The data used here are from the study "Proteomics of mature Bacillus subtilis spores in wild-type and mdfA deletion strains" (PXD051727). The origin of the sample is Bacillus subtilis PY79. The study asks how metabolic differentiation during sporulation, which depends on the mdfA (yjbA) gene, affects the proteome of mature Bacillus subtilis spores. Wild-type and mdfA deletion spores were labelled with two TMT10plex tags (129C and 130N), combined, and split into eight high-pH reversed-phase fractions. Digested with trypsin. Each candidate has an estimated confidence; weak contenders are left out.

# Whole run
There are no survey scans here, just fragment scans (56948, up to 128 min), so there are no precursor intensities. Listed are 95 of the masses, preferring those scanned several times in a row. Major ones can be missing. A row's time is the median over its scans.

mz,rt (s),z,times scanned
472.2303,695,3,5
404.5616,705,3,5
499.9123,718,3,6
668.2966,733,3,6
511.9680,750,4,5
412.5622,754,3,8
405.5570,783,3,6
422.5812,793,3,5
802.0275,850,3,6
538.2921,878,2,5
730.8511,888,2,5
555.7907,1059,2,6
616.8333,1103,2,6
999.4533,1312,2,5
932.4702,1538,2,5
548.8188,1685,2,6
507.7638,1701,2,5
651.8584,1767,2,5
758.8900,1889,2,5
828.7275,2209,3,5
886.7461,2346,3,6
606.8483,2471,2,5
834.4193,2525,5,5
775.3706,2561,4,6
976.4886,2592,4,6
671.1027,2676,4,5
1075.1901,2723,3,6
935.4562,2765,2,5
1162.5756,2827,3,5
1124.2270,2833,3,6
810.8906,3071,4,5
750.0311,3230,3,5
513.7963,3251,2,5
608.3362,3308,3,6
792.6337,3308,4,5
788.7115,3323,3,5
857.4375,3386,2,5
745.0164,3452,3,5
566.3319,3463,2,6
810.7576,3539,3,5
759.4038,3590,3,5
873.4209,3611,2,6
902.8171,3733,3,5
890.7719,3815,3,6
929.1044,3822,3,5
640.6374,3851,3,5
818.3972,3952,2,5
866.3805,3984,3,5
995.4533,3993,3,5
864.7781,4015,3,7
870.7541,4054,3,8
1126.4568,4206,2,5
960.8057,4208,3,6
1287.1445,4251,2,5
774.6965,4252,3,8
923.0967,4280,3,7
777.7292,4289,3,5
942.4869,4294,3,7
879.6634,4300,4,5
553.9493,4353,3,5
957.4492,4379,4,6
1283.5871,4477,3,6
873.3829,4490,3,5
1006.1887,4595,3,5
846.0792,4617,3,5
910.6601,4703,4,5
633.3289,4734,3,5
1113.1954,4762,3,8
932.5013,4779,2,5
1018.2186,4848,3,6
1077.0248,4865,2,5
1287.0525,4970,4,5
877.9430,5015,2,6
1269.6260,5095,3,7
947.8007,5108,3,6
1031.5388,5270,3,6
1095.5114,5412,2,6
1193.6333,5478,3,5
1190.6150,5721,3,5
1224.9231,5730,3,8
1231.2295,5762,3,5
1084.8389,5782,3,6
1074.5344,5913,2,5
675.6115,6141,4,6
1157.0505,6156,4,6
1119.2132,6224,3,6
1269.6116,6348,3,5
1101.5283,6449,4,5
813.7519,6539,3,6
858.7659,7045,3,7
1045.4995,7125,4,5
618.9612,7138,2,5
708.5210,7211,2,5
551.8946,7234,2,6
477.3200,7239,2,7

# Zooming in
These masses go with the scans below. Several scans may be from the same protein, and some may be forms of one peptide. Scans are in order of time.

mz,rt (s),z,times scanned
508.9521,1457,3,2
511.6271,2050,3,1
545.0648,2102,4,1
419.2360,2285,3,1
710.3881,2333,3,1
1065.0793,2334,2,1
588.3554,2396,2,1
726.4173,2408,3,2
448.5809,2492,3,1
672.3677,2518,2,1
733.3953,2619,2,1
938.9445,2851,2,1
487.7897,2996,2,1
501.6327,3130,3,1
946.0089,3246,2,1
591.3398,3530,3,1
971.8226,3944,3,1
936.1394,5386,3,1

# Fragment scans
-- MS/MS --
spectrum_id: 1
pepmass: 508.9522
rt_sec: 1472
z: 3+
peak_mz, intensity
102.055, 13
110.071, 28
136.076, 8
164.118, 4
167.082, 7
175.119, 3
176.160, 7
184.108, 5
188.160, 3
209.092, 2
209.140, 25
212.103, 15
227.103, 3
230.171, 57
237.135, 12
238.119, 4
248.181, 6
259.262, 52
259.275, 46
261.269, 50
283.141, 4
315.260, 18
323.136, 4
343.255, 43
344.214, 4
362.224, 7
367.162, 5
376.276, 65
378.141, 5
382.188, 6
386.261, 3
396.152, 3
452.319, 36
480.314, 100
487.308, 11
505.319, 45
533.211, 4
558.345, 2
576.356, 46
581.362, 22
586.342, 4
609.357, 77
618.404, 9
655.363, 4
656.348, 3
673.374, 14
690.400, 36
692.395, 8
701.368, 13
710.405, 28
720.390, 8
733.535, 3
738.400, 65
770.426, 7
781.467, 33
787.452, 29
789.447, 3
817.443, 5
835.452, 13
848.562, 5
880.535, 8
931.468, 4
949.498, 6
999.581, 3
What each peak is: [(376.276, "y1"), (505.319, "y2"), (576.356, "y3"), (690.400, "y4"), (787.452, "y5"), (343.255, "b1"), (480.314, "b2"), (609.357, "b3"), (738.400, "b4"), (835.452, "b5"), (949.498, "b6"), (487.308, "y2-H2O"), (558.345, "y3-H2O"), (673.374, "y4-NH3"), (770.426, "y5-NH3"), (720.390, "b4-H2O"), (817.443, "b5-H2O"), (315.260, "a1"), (452.319, "a2"), (581.362, "a3"), (710.405, "a4"), (184.108, "internal PN-CO"), (209.092, "internal EP-H2O"), (212.103, "internal PN"), (227.103, "internal EP"), (283.141, "internal PNA"), (378.141, "internal HEE-H2O"), (396.152, "internal HEE"), (102.055, "imm E"), (110.071, "imm H"), (230.171, "cleaved tag")]
Sequences that fit:
  [+229.1629]-IHEEPNAEK[+229.1629] - almost certain
From: Ribonuclease R (rnr, O32231)

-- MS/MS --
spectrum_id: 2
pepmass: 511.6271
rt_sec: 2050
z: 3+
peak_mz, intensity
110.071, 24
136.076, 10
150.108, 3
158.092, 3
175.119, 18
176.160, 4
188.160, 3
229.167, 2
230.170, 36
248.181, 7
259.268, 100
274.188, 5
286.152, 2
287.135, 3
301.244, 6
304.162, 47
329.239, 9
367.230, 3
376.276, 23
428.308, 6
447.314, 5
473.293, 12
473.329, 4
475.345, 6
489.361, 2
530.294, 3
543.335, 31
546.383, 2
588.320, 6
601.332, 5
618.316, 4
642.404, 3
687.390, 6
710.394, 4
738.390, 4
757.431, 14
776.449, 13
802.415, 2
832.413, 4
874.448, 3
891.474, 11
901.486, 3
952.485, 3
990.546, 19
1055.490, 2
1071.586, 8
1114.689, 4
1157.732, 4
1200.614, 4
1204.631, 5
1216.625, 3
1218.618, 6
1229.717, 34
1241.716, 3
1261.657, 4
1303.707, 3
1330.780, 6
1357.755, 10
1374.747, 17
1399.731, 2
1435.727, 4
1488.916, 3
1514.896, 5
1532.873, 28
What each peak is: [(175.119, "y1"), (304.162, "y2"), (776.449, "y4"), (891.474, "y5"), (990.546, "y6"), (1204.631, "y8"), (329.239, "b1"), (428.308, "b2"), (543.335, "b3"), (642.404, "b4"), (757.431, "b5"), (1114.689, "b6"), (1229.717, "b7"), (158.092, "y1-NH3"), (286.152, "y2-H2O"), (287.135, "y2-NH3"), (874.448, "y5-NH3"), (301.244, "a1"), (1532.873, "precursor"), (588.320, "internal N[+0.9840]K[+229.1629]D"), (687.390, "internal DVN[+0.9840]K[+229.1629]"), (230.170, "cleaved tag")]
Sequences that fit:
  [+229.1629]-VVDVN[+0.9840]K[+229.1629]DER - almost certain
From: Ribonuclease R (rnr, O32231)

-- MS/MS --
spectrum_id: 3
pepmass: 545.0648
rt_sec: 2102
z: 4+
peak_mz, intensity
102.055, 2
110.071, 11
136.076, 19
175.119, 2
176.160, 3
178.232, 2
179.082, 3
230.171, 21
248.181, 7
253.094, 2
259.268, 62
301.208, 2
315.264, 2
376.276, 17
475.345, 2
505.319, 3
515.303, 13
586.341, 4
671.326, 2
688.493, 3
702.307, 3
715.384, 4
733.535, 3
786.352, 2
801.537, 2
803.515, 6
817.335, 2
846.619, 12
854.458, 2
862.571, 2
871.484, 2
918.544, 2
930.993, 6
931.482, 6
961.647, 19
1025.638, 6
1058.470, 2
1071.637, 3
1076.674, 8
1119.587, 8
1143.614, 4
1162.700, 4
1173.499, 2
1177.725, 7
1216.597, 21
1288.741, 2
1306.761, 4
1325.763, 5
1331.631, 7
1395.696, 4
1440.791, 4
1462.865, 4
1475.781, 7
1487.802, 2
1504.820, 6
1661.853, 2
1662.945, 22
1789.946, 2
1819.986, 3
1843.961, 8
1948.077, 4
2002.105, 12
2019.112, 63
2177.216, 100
What each peak is: [(376.276, "y1"), (733.535, "y2"), (846.619, "y3"), (961.647, "y4"), (1076.674, "y5"), (1177.725, "y6"), (1306.761, "y7"), (1462.865, "y8"), (1662.945, "y10"), (301.208, "b1"), (515.303, "b3"), (586.341, "b4"), (715.384, "b5"), (871.484, "b6"), (1216.597, "b9"), (1331.631, "b10"), (854.458, "b6-NH3"), (102.055, "imm E"), (230.171, "cleaved tag")]
Sequences that fit:
  [+229.1629]-AVDAERETDDLK[+229.1629]K[+229.1629] - almost certain
From: Ribonuclease R (rnr, O32231)

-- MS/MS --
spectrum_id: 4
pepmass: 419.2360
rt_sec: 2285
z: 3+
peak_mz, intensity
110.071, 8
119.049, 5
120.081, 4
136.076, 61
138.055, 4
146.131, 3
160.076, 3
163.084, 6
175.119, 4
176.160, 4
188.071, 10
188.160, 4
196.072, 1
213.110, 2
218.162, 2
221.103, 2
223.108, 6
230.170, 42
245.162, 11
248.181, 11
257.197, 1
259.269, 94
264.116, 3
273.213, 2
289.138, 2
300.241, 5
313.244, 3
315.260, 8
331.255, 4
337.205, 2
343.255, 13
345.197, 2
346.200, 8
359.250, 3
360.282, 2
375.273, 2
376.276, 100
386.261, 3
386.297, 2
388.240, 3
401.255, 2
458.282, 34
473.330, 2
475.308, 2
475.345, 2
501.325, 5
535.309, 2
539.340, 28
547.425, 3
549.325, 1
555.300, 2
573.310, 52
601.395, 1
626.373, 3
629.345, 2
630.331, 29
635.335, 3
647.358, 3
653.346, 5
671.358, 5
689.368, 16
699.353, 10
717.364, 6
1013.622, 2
What each peak is: [(376.276, "y1"), (539.340, "y2"), (626.373, "y3"), (343.255, "b1"), (458.282, "b2"), (573.310, "b3"), (630.331, "b4"), (717.364, "b5"), (359.250, "y1-NH3"), (555.300, "b3-H2O"), (699.353, "b5-H2O"), (315.260, "a1"), (689.368, "a5"), (136.076, "imm Y"), (230.170, "cleaved tag")]
Sequences that fit:
  [+229.1629]-LDDGSYK[+229.1629] - almost certain
From: Ribonuclease R (rnr, O32231)

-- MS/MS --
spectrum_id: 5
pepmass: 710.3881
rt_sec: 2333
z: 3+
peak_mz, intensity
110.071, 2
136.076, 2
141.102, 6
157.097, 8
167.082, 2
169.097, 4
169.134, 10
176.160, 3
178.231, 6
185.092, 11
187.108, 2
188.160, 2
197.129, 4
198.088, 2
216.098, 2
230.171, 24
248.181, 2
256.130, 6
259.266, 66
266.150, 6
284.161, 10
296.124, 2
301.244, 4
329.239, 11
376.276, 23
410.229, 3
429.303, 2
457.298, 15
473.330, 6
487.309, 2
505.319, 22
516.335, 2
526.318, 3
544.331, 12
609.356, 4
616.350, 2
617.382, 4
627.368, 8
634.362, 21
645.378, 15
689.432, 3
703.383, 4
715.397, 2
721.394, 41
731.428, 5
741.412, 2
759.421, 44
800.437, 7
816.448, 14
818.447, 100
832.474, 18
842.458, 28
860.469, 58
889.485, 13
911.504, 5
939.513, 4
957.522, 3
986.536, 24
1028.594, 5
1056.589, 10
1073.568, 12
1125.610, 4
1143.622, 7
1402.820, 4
What each peak is: [(376.276, "y1"), (505.319, "y2"), (634.362, "y3"), (721.394, "y4"), (818.447, "y5"), (889.485, "y6"), (986.536, "y7"), (1073.568, "y8"), (329.239, "b1"), (457.298, "b2"), (544.331, "b3"), (645.378, "b4"), (759.421, "b5"), (860.469, "b6"), (957.522, "b7"), (1056.589, "b8"), (1143.622, "b9"), (487.309, "y2-H2O"), (616.350, "y3-H2O"), (703.383, "y4-H2O"), (800.437, "y5-H2O"), (526.318, "b3-H2O"), (627.368, "b4-H2O"), (741.412, "b5-H2O"), (842.458, "b6-H2O"), (939.513, "b7-H2O"), (1125.610, "b9-H2O"), (301.244, "a1"), (429.303, "a2"), (516.335, "a3"), (617.382, "a4"), (731.428, "a5"), (832.474, "a6"), (1028.594, "a8"), (141.102, "internal PA-CO"), (157.097, "internal SP-CO"), (167.082, "internal SP-H2O"), (169.097, "internal PA"), (169.134, "internal PV-CO"), (185.092, "internal SP"), (187.108, "internal VS"), (197.129, "internal PV"), (198.088, "internal QS-H2O"), (216.098, "internal QS"), (256.130, "internal SPA"), (266.150, "internal PAP"), (284.161, "internal PVS"), (230.171, "cleaved tag")]
Sequences that fit:
  [+229.1629]-VQSTNTPVSPAPSEEK[+229.1629] - almost certain
From: Ribonuclease R (rnr, O32231)

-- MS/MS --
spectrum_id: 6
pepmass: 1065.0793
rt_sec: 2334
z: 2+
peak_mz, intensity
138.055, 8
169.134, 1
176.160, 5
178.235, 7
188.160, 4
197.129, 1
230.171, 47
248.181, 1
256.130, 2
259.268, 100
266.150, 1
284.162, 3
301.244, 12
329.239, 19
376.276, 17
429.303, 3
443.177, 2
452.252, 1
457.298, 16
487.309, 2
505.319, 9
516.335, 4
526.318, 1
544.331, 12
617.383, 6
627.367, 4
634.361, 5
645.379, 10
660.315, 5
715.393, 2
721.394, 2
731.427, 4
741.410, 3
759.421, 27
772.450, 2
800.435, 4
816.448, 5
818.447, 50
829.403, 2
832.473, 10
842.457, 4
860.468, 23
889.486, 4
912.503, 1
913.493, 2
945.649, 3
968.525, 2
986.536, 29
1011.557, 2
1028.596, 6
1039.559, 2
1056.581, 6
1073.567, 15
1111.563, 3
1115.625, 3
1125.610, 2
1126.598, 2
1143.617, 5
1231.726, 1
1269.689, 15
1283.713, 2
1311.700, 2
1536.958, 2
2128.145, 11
The same neutral mass as scan 5, in a different charge state and at about the same time. Recurring here: scan 5's y1, y2, y3, y4, y5, y6, y7 and y8.
What each peak is: [(376.276, "y1"), (505.319, "y2"), (634.361, "y3"), (721.394, "y4"), (818.447, "y5"), (889.486, "y6"), (986.536, "y7"), (1073.567, "y8"), (1269.689, "y10"), (329.239, "b1"), (457.298, "b2"), (544.331, "b3"), (645.379, "b4"), (759.421, "b5"), (860.468, "b6"), (1056.581, "b8"), (1143.617, "b9"), (487.309, "y2-H2O"), (800.435, "y5-H2O"), (968.525, "y7-H2O"), (526.318, "b3-H2O"), (627.367, "b4-H2O"), (741.410, "b5-H2O"), (842.457, "b6-H2O"), (1039.559, "b8-NH3"), (1125.610, "b9-H2O"), (1126.598, "b9-NH3"), (301.244, "a1"), (429.303, "a2"), (516.335, "a3"), (617.383, "a4"), (731.427, "a5"), (832.473, "a6"), (1028.596, "a8"), (1115.625, "a9"), (169.134, "internal PV-CO"), (197.129, "internal PV"), (256.130, "internal SPA"), (266.150, "internal PAP"), (284.162, "internal PVS"), (443.177, "internal PSEE"), (452.252, "internal PVSPA"), (230.171, "cleaved tag")]
Sequences that fit:
  [+229.1629]-VQSTNTPVSPAPSEEK[+229.1629] - almost certain
From: Ribonuclease R (rnr, O32231)

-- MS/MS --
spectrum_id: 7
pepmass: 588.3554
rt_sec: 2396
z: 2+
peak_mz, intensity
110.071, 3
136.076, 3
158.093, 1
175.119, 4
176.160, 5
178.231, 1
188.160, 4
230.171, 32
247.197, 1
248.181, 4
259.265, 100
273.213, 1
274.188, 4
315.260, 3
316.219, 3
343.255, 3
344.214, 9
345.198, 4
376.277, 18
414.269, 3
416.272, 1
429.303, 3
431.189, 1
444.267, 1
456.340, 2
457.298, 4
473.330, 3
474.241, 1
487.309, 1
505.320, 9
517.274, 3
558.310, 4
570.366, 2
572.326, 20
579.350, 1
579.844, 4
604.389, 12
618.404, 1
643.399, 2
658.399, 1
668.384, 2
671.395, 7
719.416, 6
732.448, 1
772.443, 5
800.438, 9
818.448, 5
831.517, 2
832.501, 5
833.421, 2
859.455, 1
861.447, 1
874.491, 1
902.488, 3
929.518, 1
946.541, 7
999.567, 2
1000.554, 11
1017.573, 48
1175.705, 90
What each peak is: [(376.277, "y1"), (505.320, "y2"), (604.389, "y3"), (719.416, "y4"), (343.255, "b1"), (457.298, "b3"), (572.326, "b4"), (671.395, "b5"), (800.438, "b6"), (487.309, "y2-H2O"), (315.260, "a1"), (429.303, "a3"), (643.399, "a5"), (772.443, "a6"), (579.350, "precursor-H2O++"), (579.844, "precursor-NH3++"), (1175.705, "precursor"), (230.171, "cleaved tag")]
Sequences that fit:
  [+229.1629]-IGGDVEK[+229.1629] - almost certain
From: HK97 gp10 family phage protein (QL281_07565, A0AAQ3ETC2)

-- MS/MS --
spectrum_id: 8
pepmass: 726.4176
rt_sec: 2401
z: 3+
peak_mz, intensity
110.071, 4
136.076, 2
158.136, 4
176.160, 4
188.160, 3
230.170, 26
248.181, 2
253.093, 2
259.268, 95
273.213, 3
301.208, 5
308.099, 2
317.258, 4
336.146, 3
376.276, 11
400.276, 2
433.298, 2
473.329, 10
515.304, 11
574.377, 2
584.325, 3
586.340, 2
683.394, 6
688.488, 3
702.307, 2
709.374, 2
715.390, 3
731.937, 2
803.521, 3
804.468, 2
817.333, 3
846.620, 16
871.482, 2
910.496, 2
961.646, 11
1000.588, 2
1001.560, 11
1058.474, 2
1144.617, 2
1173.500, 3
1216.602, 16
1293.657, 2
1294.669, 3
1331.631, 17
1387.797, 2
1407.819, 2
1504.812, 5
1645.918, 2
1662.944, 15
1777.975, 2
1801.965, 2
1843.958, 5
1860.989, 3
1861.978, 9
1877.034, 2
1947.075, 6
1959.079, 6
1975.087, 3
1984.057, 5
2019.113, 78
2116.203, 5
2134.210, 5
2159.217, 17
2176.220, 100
The same neutral mass as scan 3, at another charge, but 5 min later. Shared peaks include scan 3's b5, b6, b9, b10, y1, y3, y4 and y10.
What each peak is: [(376.276, "y1"), (846.620, "y3"), (961.646, "y4"), (731.937, "y8++"), (1662.944, "y10"), (1777.975, "y11"), (1877.034, "y12"), (301.208, "b1"), (400.276, "b2"), (515.304, "b3"), (586.340, "b4"), (715.390, "b5"), (871.482, "b6"), (1216.602, "b9"), (1331.631, "b10"), (1801.965, "b12"), (1645.918, "y10-NH3"), (273.213, "a1"), (230.170, "cleaved tag")]
Sequences that fit:
  [+229.1629]-AVDAERETDDLK[+229.1629]K[+229.1629] - almost certain
From: Ribonuclease R (rnr, O32231)

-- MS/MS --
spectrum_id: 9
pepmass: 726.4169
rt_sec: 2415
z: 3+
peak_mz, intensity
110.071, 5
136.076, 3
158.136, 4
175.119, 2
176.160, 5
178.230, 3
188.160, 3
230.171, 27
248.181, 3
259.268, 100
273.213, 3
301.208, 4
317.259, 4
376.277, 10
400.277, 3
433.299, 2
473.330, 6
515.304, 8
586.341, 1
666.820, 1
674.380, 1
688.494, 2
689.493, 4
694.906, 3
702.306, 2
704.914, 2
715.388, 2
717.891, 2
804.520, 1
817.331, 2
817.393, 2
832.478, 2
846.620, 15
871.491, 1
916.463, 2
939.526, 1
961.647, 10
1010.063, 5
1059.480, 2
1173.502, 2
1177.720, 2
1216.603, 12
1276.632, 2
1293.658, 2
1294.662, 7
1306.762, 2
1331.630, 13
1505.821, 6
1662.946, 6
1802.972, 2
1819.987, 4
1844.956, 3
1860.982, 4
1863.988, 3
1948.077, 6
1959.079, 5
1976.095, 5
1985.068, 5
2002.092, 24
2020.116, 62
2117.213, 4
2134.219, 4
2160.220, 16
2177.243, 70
The same neutral mass as scan 3, at another charge, but 5 min later. Shared peaks include that scan's b9, b10, y1, y3, y4, y6, y7 and y10.
What each peak is: [(376.277, "y1"), (846.620, "y3"), (961.647, "y4"), (1177.720, "y6"), (1306.762, "y7"), (1662.946, "y10"), (301.208, "b1"), (400.277, "b2"), (515.304, "b3"), (586.341, "b4"), (715.388, "b5"), (871.491, "b6"), (1216.603, "b9"), (1331.630, "b10"), (273.213, "a1"), (2177.243, "precursor"), (230.171, "cleaved tag")]
Sequences that fit:
  [+229.1629]-AVDAERETDDLK[+229.1629]K[+229.1629] - almost certain
From: Ribonuclease R (rnr, O32231)

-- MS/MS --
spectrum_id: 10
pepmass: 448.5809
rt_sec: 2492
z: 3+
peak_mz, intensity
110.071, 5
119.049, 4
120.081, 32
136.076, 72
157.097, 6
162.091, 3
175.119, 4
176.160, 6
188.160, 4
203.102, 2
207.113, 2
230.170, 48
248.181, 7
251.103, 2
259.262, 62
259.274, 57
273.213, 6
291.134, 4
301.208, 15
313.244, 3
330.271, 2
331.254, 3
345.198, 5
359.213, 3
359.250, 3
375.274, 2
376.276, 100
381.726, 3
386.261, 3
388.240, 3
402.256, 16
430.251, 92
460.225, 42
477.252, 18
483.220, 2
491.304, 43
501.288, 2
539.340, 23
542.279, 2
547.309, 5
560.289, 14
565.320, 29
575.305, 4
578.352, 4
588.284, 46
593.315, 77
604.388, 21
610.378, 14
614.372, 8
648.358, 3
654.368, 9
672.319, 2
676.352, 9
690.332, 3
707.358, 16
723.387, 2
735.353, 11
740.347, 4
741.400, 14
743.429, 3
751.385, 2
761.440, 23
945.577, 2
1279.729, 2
What each peak is: [(376.276, "y1"), (491.304, "y2"), (604.388, "y3"), (301.208, "b1"), (430.251, "b2"), (593.315, "b3"), (740.347, "b4"), (359.250, "y1-NH3"), (575.305, "b3-H2O"), (676.352, "b4-CH4SO"), (273.213, "a1"), (402.256, "a2"), (565.320, "a3"), (136.076, "imm Y"), (230.170, "cleaved tag")]
Sequences that fit:
  [+229.1629]-AEYM[+15.9949]LDK[+229.1629] - almost certain
From: Ribonuclease R (rnr, O32231)

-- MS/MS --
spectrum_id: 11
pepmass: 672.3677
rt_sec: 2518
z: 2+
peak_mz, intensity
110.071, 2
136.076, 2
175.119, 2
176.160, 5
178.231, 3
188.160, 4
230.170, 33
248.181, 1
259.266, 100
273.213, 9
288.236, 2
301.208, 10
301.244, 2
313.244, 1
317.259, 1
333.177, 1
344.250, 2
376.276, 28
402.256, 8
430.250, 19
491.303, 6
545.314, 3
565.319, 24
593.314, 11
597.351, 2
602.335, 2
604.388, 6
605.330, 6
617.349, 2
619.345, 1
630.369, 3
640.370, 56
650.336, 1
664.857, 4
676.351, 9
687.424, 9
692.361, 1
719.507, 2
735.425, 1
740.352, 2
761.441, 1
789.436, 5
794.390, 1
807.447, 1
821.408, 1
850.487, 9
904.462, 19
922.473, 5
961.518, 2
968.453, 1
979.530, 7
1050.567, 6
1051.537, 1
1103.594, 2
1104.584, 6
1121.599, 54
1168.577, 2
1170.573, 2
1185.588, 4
Same neutral mass as scan 10, at another charge and at about the same time. Recurring here: scan 10's b1, b2, b3, b4, y1, y2 and y3.
What each peak is: [(376.276, "y1"), (491.303, "y2"), (604.388, "y3"), (301.208, "b1"), (430.250, "b2"), (593.314, "b3"), (740.352, "b4"), (968.453, "b6"), (687.424, "y4-CH4SO"), (850.487, "y5-CH4SO"), (979.530, "y6-CH4SO"), (676.351, "b4-CH4SO"), (789.436, "b5-CH4SO"), (904.462, "b6-CH4SO"), (273.213, "a1"), (402.256, "a2"), (565.319, "a3"), (640.370, "precursor-CH4SO++"), (136.076, "imm Y"), (230.170, "cleaved tag")]
Sequences that fit:
  [+229.1629]-AEYM[+15.9949]LDK[+229.1629] - almost certain
From: Ribonuclease R (rnr, O32231)

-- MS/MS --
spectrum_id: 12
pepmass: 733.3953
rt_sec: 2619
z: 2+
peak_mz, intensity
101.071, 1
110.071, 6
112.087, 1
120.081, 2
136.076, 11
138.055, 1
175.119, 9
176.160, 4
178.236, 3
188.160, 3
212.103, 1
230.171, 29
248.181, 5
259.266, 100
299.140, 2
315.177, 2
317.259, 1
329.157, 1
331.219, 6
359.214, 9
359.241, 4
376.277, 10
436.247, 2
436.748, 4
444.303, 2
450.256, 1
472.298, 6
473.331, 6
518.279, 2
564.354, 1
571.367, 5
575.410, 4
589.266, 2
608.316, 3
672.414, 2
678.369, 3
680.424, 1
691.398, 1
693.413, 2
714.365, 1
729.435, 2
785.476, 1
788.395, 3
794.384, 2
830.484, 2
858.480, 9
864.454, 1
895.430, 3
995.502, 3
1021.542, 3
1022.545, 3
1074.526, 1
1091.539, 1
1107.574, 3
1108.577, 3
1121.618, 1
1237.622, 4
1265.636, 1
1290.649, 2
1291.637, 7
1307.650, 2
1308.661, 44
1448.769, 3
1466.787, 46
What each peak is: [(175.119, "y1"), (608.316, "y5"), (794.384, "y7"), (895.430, "y8"), (1107.574, "y10"), (359.214, "b1"), (472.298, "b2"), (571.367, "b3"), (672.414, "b4"), (729.435, "b5"), (858.480, "b6"), (1021.542, "b7"), (329.157, "y3-NH3"), (331.219, "a1"), (444.303, "a2"), (830.484, "a6"), (112.087, "imm R-NH3"), (136.076, "imm Y"), (230.171, "cleaved tag"), (1022.545, "b7 isotope"), (1108.577, "y10 isotope")]
Sequences that fit:
  [+229.1629]-ELVTGEYVGNR - almost certain
From: Uncharacterized protein YheG (yheG, O07548)

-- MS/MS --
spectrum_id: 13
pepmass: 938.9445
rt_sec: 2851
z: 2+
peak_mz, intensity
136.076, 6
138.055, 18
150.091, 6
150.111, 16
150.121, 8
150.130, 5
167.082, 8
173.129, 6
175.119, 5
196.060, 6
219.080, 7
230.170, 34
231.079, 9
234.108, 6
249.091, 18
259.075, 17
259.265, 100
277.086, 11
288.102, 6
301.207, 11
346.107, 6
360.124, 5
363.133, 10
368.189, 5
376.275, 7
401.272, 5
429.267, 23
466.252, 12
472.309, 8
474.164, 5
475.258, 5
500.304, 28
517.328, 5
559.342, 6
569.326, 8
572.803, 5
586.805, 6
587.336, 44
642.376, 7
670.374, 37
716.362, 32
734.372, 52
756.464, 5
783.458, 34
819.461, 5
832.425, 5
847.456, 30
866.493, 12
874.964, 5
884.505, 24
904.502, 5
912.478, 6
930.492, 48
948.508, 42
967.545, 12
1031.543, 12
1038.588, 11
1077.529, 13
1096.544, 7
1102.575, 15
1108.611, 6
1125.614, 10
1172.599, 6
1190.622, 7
What each peak is: none made
Sequences that fit: no confident match

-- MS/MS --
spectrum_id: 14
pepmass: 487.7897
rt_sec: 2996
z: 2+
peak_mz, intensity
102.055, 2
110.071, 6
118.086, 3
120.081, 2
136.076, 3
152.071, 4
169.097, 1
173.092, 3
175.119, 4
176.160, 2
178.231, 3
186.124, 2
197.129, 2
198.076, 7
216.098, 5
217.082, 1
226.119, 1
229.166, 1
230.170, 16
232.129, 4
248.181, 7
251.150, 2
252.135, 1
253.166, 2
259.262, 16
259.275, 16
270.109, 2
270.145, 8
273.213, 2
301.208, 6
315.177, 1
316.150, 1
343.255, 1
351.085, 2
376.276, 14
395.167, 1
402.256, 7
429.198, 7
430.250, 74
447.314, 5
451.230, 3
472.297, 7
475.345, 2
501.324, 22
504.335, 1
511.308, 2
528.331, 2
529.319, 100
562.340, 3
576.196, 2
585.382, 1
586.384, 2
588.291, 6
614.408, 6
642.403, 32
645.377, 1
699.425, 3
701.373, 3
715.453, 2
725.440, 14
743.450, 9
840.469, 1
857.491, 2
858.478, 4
What each peak is: [(118.086, "y1"), (232.129, "y2"), (301.208, "b1"), (430.250, "b2"), (529.319, "b3"), (642.403, "b4"), (743.450, "b5"), (857.491, "b6"), (316.150, "y3-NH3"), (511.308, "b3-H2O"), (725.440, "b5-H2O"), (840.469, "b6-NH3"), (273.213, "a1"), (402.256, "a2"), (501.324, "a3"), (614.408, "a4"), (715.453, "a5"), (216.098, "internal TN"), (102.055, "imm E"), (230.170, "cleaved tag")]
Sequences that fit:
  [+229.1629]-AEVITNV - almost certain
From: Methionine import ATP-binding protein MetN (metN, O32169)

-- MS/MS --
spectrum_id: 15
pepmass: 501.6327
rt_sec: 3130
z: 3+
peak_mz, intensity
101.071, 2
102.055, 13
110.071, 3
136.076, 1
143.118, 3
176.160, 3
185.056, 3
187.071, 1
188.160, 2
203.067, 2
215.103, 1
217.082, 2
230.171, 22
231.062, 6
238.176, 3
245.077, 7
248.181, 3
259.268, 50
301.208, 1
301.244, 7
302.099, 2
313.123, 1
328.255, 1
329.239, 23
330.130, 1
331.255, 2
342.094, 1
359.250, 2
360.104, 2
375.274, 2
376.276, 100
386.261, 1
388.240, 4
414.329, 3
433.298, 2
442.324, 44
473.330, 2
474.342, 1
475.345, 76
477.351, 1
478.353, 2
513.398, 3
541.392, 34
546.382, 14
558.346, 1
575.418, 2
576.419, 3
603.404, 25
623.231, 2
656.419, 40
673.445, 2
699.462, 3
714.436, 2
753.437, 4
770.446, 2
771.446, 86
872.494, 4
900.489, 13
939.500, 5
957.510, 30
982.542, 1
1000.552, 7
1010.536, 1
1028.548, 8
What each peak is: [(376.276, "y1"), (475.345, "y2"), (238.176, "y2++"), (546.382, "y3"), (603.404, "y4"), (329.239, "b1"), (442.324, "b2"), (541.392, "b3"), (656.419, "b4"), (771.446, "b5"), (900.489, "b6"), (957.510, "b7"), (1028.548, "b8"), (359.250, "y1-NH3"), (714.436, "y5-H2O"), (753.437, "b5-H2O"), (939.500, "b7-H2O"), (1010.536, "b8-H2O"), (301.244, "a1"), (414.329, "a2"), (513.398, "a3"), (872.494, "a6"), (1000.552, "a8"), (187.071, "internal EG"), (203.067, "internal DD-CO"), (215.103, "internal VD"), (217.082, "internal DE-CO"), (231.062, "internal DD"), (245.077, "internal DE"), (302.099, "internal DEG"), (330.130, "internal VDD"), (342.094, "internal DDE-H2O"), (360.104, "internal DDE"), (102.055, "imm E"), (230.171, "cleaved tag")]
Sequences that fit:
  [+229.1629]-VLVDDEGAVK[+229.1629] - almost certain
From: Ribonuclease R (rnr, O32231)

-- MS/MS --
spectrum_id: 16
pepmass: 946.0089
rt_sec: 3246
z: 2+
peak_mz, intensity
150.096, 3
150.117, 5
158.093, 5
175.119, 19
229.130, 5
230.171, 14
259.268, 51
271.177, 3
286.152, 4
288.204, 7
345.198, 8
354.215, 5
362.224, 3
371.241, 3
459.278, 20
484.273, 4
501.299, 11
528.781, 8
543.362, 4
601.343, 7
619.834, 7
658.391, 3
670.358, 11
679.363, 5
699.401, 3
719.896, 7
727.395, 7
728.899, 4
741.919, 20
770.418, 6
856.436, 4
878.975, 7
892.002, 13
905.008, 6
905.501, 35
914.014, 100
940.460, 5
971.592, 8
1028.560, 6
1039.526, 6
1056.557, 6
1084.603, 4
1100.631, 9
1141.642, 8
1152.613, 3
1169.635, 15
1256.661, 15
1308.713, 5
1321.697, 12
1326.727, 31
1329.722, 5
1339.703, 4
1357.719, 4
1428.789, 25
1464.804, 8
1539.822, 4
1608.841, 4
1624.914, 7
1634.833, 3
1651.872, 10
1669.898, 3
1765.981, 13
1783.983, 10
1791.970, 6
What each peak is: [(175.119, "y1"), (288.204, "y2"), (345.198, "b1"), (501.299, "b2"), (727.395, "b4"), (856.436, "b5"), (1056.557, "b7"), (528.781, "b7++"), (1169.635, "b8"), (1256.661, "b9"), (1357.719, "b10"), (679.363, "b10++"), (728.899, "b11++"), (158.093, "y1-NH3"), (271.177, "y2-NH3"), (371.241, "y3-CH4SO"), (658.391, "y6-CH4SO"), (971.592, "y9-CH4SO"), (1100.631, "y10-CH4SO"), (1326.727, "y12-CH4SO"), (484.273, "b2-NH3"), (940.460, "b6-NH3"), (1039.526, "b7-NH3"), (1152.613, "b8-NH3"), (619.834, "b9-H2O++"), (1339.703, "b10-H2O"), (670.358, "b10-H2O++"), (719.896, "b11-H2O++"), (1539.822, "b12-CH4SO"), (699.401, "a4"), (1028.560, "a7"), (1141.642, "a8"), (1329.722, "a10"), (914.014, "precursor-CH4SO++"), (230.171, "cleaved tag")]
Sequences that fit:
  [+229.1629]-DRPEETVISTVM[+15.9949]LR - almost certain
From: Ribonuclease R (rnr, O32231)

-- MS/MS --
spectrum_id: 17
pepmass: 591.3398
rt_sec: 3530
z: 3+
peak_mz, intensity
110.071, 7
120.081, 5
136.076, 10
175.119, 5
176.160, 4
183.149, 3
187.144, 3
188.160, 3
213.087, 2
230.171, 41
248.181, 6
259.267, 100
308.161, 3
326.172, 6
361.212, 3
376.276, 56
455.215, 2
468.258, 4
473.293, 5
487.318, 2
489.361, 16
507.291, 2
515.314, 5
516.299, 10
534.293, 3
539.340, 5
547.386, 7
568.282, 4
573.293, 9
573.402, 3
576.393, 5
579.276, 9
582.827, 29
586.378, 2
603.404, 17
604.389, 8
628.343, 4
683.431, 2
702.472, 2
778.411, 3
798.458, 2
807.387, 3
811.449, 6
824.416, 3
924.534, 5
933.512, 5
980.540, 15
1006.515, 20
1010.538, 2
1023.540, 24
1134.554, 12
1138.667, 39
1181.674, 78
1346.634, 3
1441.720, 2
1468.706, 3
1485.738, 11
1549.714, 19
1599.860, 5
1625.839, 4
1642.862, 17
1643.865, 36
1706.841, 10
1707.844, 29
What each peak is: none made
Sequences that fit: unidentified

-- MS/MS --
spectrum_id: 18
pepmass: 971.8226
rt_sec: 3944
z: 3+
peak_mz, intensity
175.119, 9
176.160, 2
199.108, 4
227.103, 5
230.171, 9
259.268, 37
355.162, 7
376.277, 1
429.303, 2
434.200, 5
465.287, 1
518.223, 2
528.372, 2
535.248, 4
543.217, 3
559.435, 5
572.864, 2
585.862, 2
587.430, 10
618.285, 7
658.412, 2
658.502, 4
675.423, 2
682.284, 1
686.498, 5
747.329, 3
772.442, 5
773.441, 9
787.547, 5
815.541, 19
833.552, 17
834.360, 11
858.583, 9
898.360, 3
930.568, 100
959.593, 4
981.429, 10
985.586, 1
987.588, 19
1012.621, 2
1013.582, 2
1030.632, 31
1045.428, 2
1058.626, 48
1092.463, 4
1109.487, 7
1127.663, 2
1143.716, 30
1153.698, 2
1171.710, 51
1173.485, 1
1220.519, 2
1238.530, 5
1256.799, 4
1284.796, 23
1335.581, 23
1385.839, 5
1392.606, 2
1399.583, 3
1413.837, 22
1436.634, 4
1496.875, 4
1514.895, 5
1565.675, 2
What each peak is: [(175.119, "y1"), (434.200, "y4"), (535.248, "y5"), (682.284, "y6"), (898.360, "y8"), (1045.428, "y9"), (1173.485, "y10"), (1399.583, "y12"), (587.430, "b1"), (686.498, "b2"), (815.541, "b3"), (930.568, "b4"), (987.588, "b5"), (1058.626, "b6"), (1171.710, "b7"), (1284.796, "b8"), (1413.837, "b9"), (1514.895, "b10"), (518.223, "y5-NH3"), (618.285, "y6-CH4SO"), (747.329, "y7-CH4SO"), (834.360, "y8-CH4SO"), (981.429, "y9-CH4SO"), (1109.487, "y10-CH4SO"), (1238.530, "y11-CH4SO"), (1335.581, "y12-CH4SO"), (1436.634, "y13-CH4SO"), (1565.675, "y14-CH4SO"), (1153.698, "b7-H2O"), (1496.875, "b10-H2O"), (559.435, "a1"), (658.502, "a2"), (787.547, "a3"), (959.593, "a5"), (1030.632, "a6"), (1143.716, "a7"), (1256.799, "a8"), (1385.839, "a9"), (199.108, "internal TP"), (227.103, "internal PE"), (355.162, "internal PEQ"), (230.171, "cleaved tag")]
Sequences that fit:
  [+229.1629]-K[+229.1629]VEN[+0.9840]GALLETPEQFSEM[+15.9949]TSGDR - almost certain
From: tRNA pseudouridine synthase B (truB, P32732)

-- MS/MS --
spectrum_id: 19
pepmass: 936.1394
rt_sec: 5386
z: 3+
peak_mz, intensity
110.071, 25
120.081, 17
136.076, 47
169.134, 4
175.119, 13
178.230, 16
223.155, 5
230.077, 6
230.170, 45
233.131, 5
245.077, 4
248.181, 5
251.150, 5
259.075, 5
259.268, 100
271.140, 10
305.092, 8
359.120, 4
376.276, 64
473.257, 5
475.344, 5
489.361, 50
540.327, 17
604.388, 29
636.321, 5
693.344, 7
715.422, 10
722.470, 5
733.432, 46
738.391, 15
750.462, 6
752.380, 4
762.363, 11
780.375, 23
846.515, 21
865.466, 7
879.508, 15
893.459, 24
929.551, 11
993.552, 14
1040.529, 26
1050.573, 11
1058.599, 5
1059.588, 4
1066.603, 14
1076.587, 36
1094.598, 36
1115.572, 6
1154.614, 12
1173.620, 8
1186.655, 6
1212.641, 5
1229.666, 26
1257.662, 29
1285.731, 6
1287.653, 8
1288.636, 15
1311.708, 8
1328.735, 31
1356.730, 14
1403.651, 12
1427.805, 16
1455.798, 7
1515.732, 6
What each peak is: [(175.119, "y1"), (1115.572, "y9"), (1515.732, "y13"), (473.257, "b3"), (636.321, "b4"), (693.344, "b5"), (780.375, "b6"), (893.459, "b7"), (1040.529, "b8"), (762.363, "b6-H2O"), (752.380, "a6"), (865.466, "a7"), (110.071, "imm H"), (120.081, "imm F"), (136.076, "imm Y"), (230.170, "cleaved tag")]
Sequences that fit:
  [+229.1629]-DGAYGSLFIHIDGDEEEVQNVIR selected as M+1 - highly likely
From: Methionine import ATP-binding protein MetN (metN, O32169)

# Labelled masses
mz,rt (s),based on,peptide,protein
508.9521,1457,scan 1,[+229.1629]-IHEEPNAEK[+229.1629],rnr
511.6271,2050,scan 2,[+229.1629]-VVDVN[+0.9840]K[+229.1629]DER,rnr
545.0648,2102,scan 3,[+229.1629]-AVDAERETDDLK[+229.1629]K[+229.1629],rnr
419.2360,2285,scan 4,[+229.1629]-LDDGSYK[+229.1629],rnr
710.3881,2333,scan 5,[+229.1629]-VQSTNTPVSPAPSEEK[+229.1629],rnr
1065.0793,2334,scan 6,[+229.1629]-VQSTNTPVSPAPSEEK[+229.1629],rnr
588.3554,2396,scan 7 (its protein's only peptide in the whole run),[+229.1629]-IGGDVEK[+229.1629],HK97 gp10 family phage protein (A0AAQ3ETC2) (rests on one peptide)
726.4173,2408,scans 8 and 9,[+229.1629]-AVDAERETDDLK[+229.1629]K[+229.1629],rnr
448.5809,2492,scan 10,[+229.1629]-AEYM[+15.9949]LDK[+229.1629],rnr
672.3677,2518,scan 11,[+229.1629]-AEYM[+15.9949]LDK[+229.1629],rnr
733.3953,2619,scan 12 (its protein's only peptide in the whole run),[+229.1629]-ELVTGEYVGNR,yheG (rests on one peptide)
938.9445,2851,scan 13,not assigned,-
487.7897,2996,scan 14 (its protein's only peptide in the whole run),[+229.1629]-AEVITNV,metN (rests on one peptide)
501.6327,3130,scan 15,[+229.1629]-VLVDDEGAVK[+229.1629],rnr
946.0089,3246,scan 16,[+229.1629]-DRPEETVISTVM[+15.9949]LR,rnr
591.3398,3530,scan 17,not assigned,-
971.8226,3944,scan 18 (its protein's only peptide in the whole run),[+229.1629]-K[+229.1629]VEN[+0.9840]GALLETPEQFSEM[+15.9949]TSGDR,truB (rests on one peptide)
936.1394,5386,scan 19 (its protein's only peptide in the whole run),[+229.1629]-DGAYGSLFIHIDGDEEEVQNVIR selected as M+1,metN (rests on one peptide)

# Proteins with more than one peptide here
- Scans 1, 2, 3, 4, 5, 6, 8, 9, 10, 11, 15 and 16: 8 peptides of Ribonuclease R (rnr, O32231). These scans cover residues 276-282, 425-434, 474-482, 518-531, 607-626, 693-701 and 736-751 of its 779 residues.
- Scans 14 and 19: 2 peptides of Methionine import ATP-binding protein MetN (metN, O32169). These scans cover residues 304-326 and 335-341 of its 341 residues.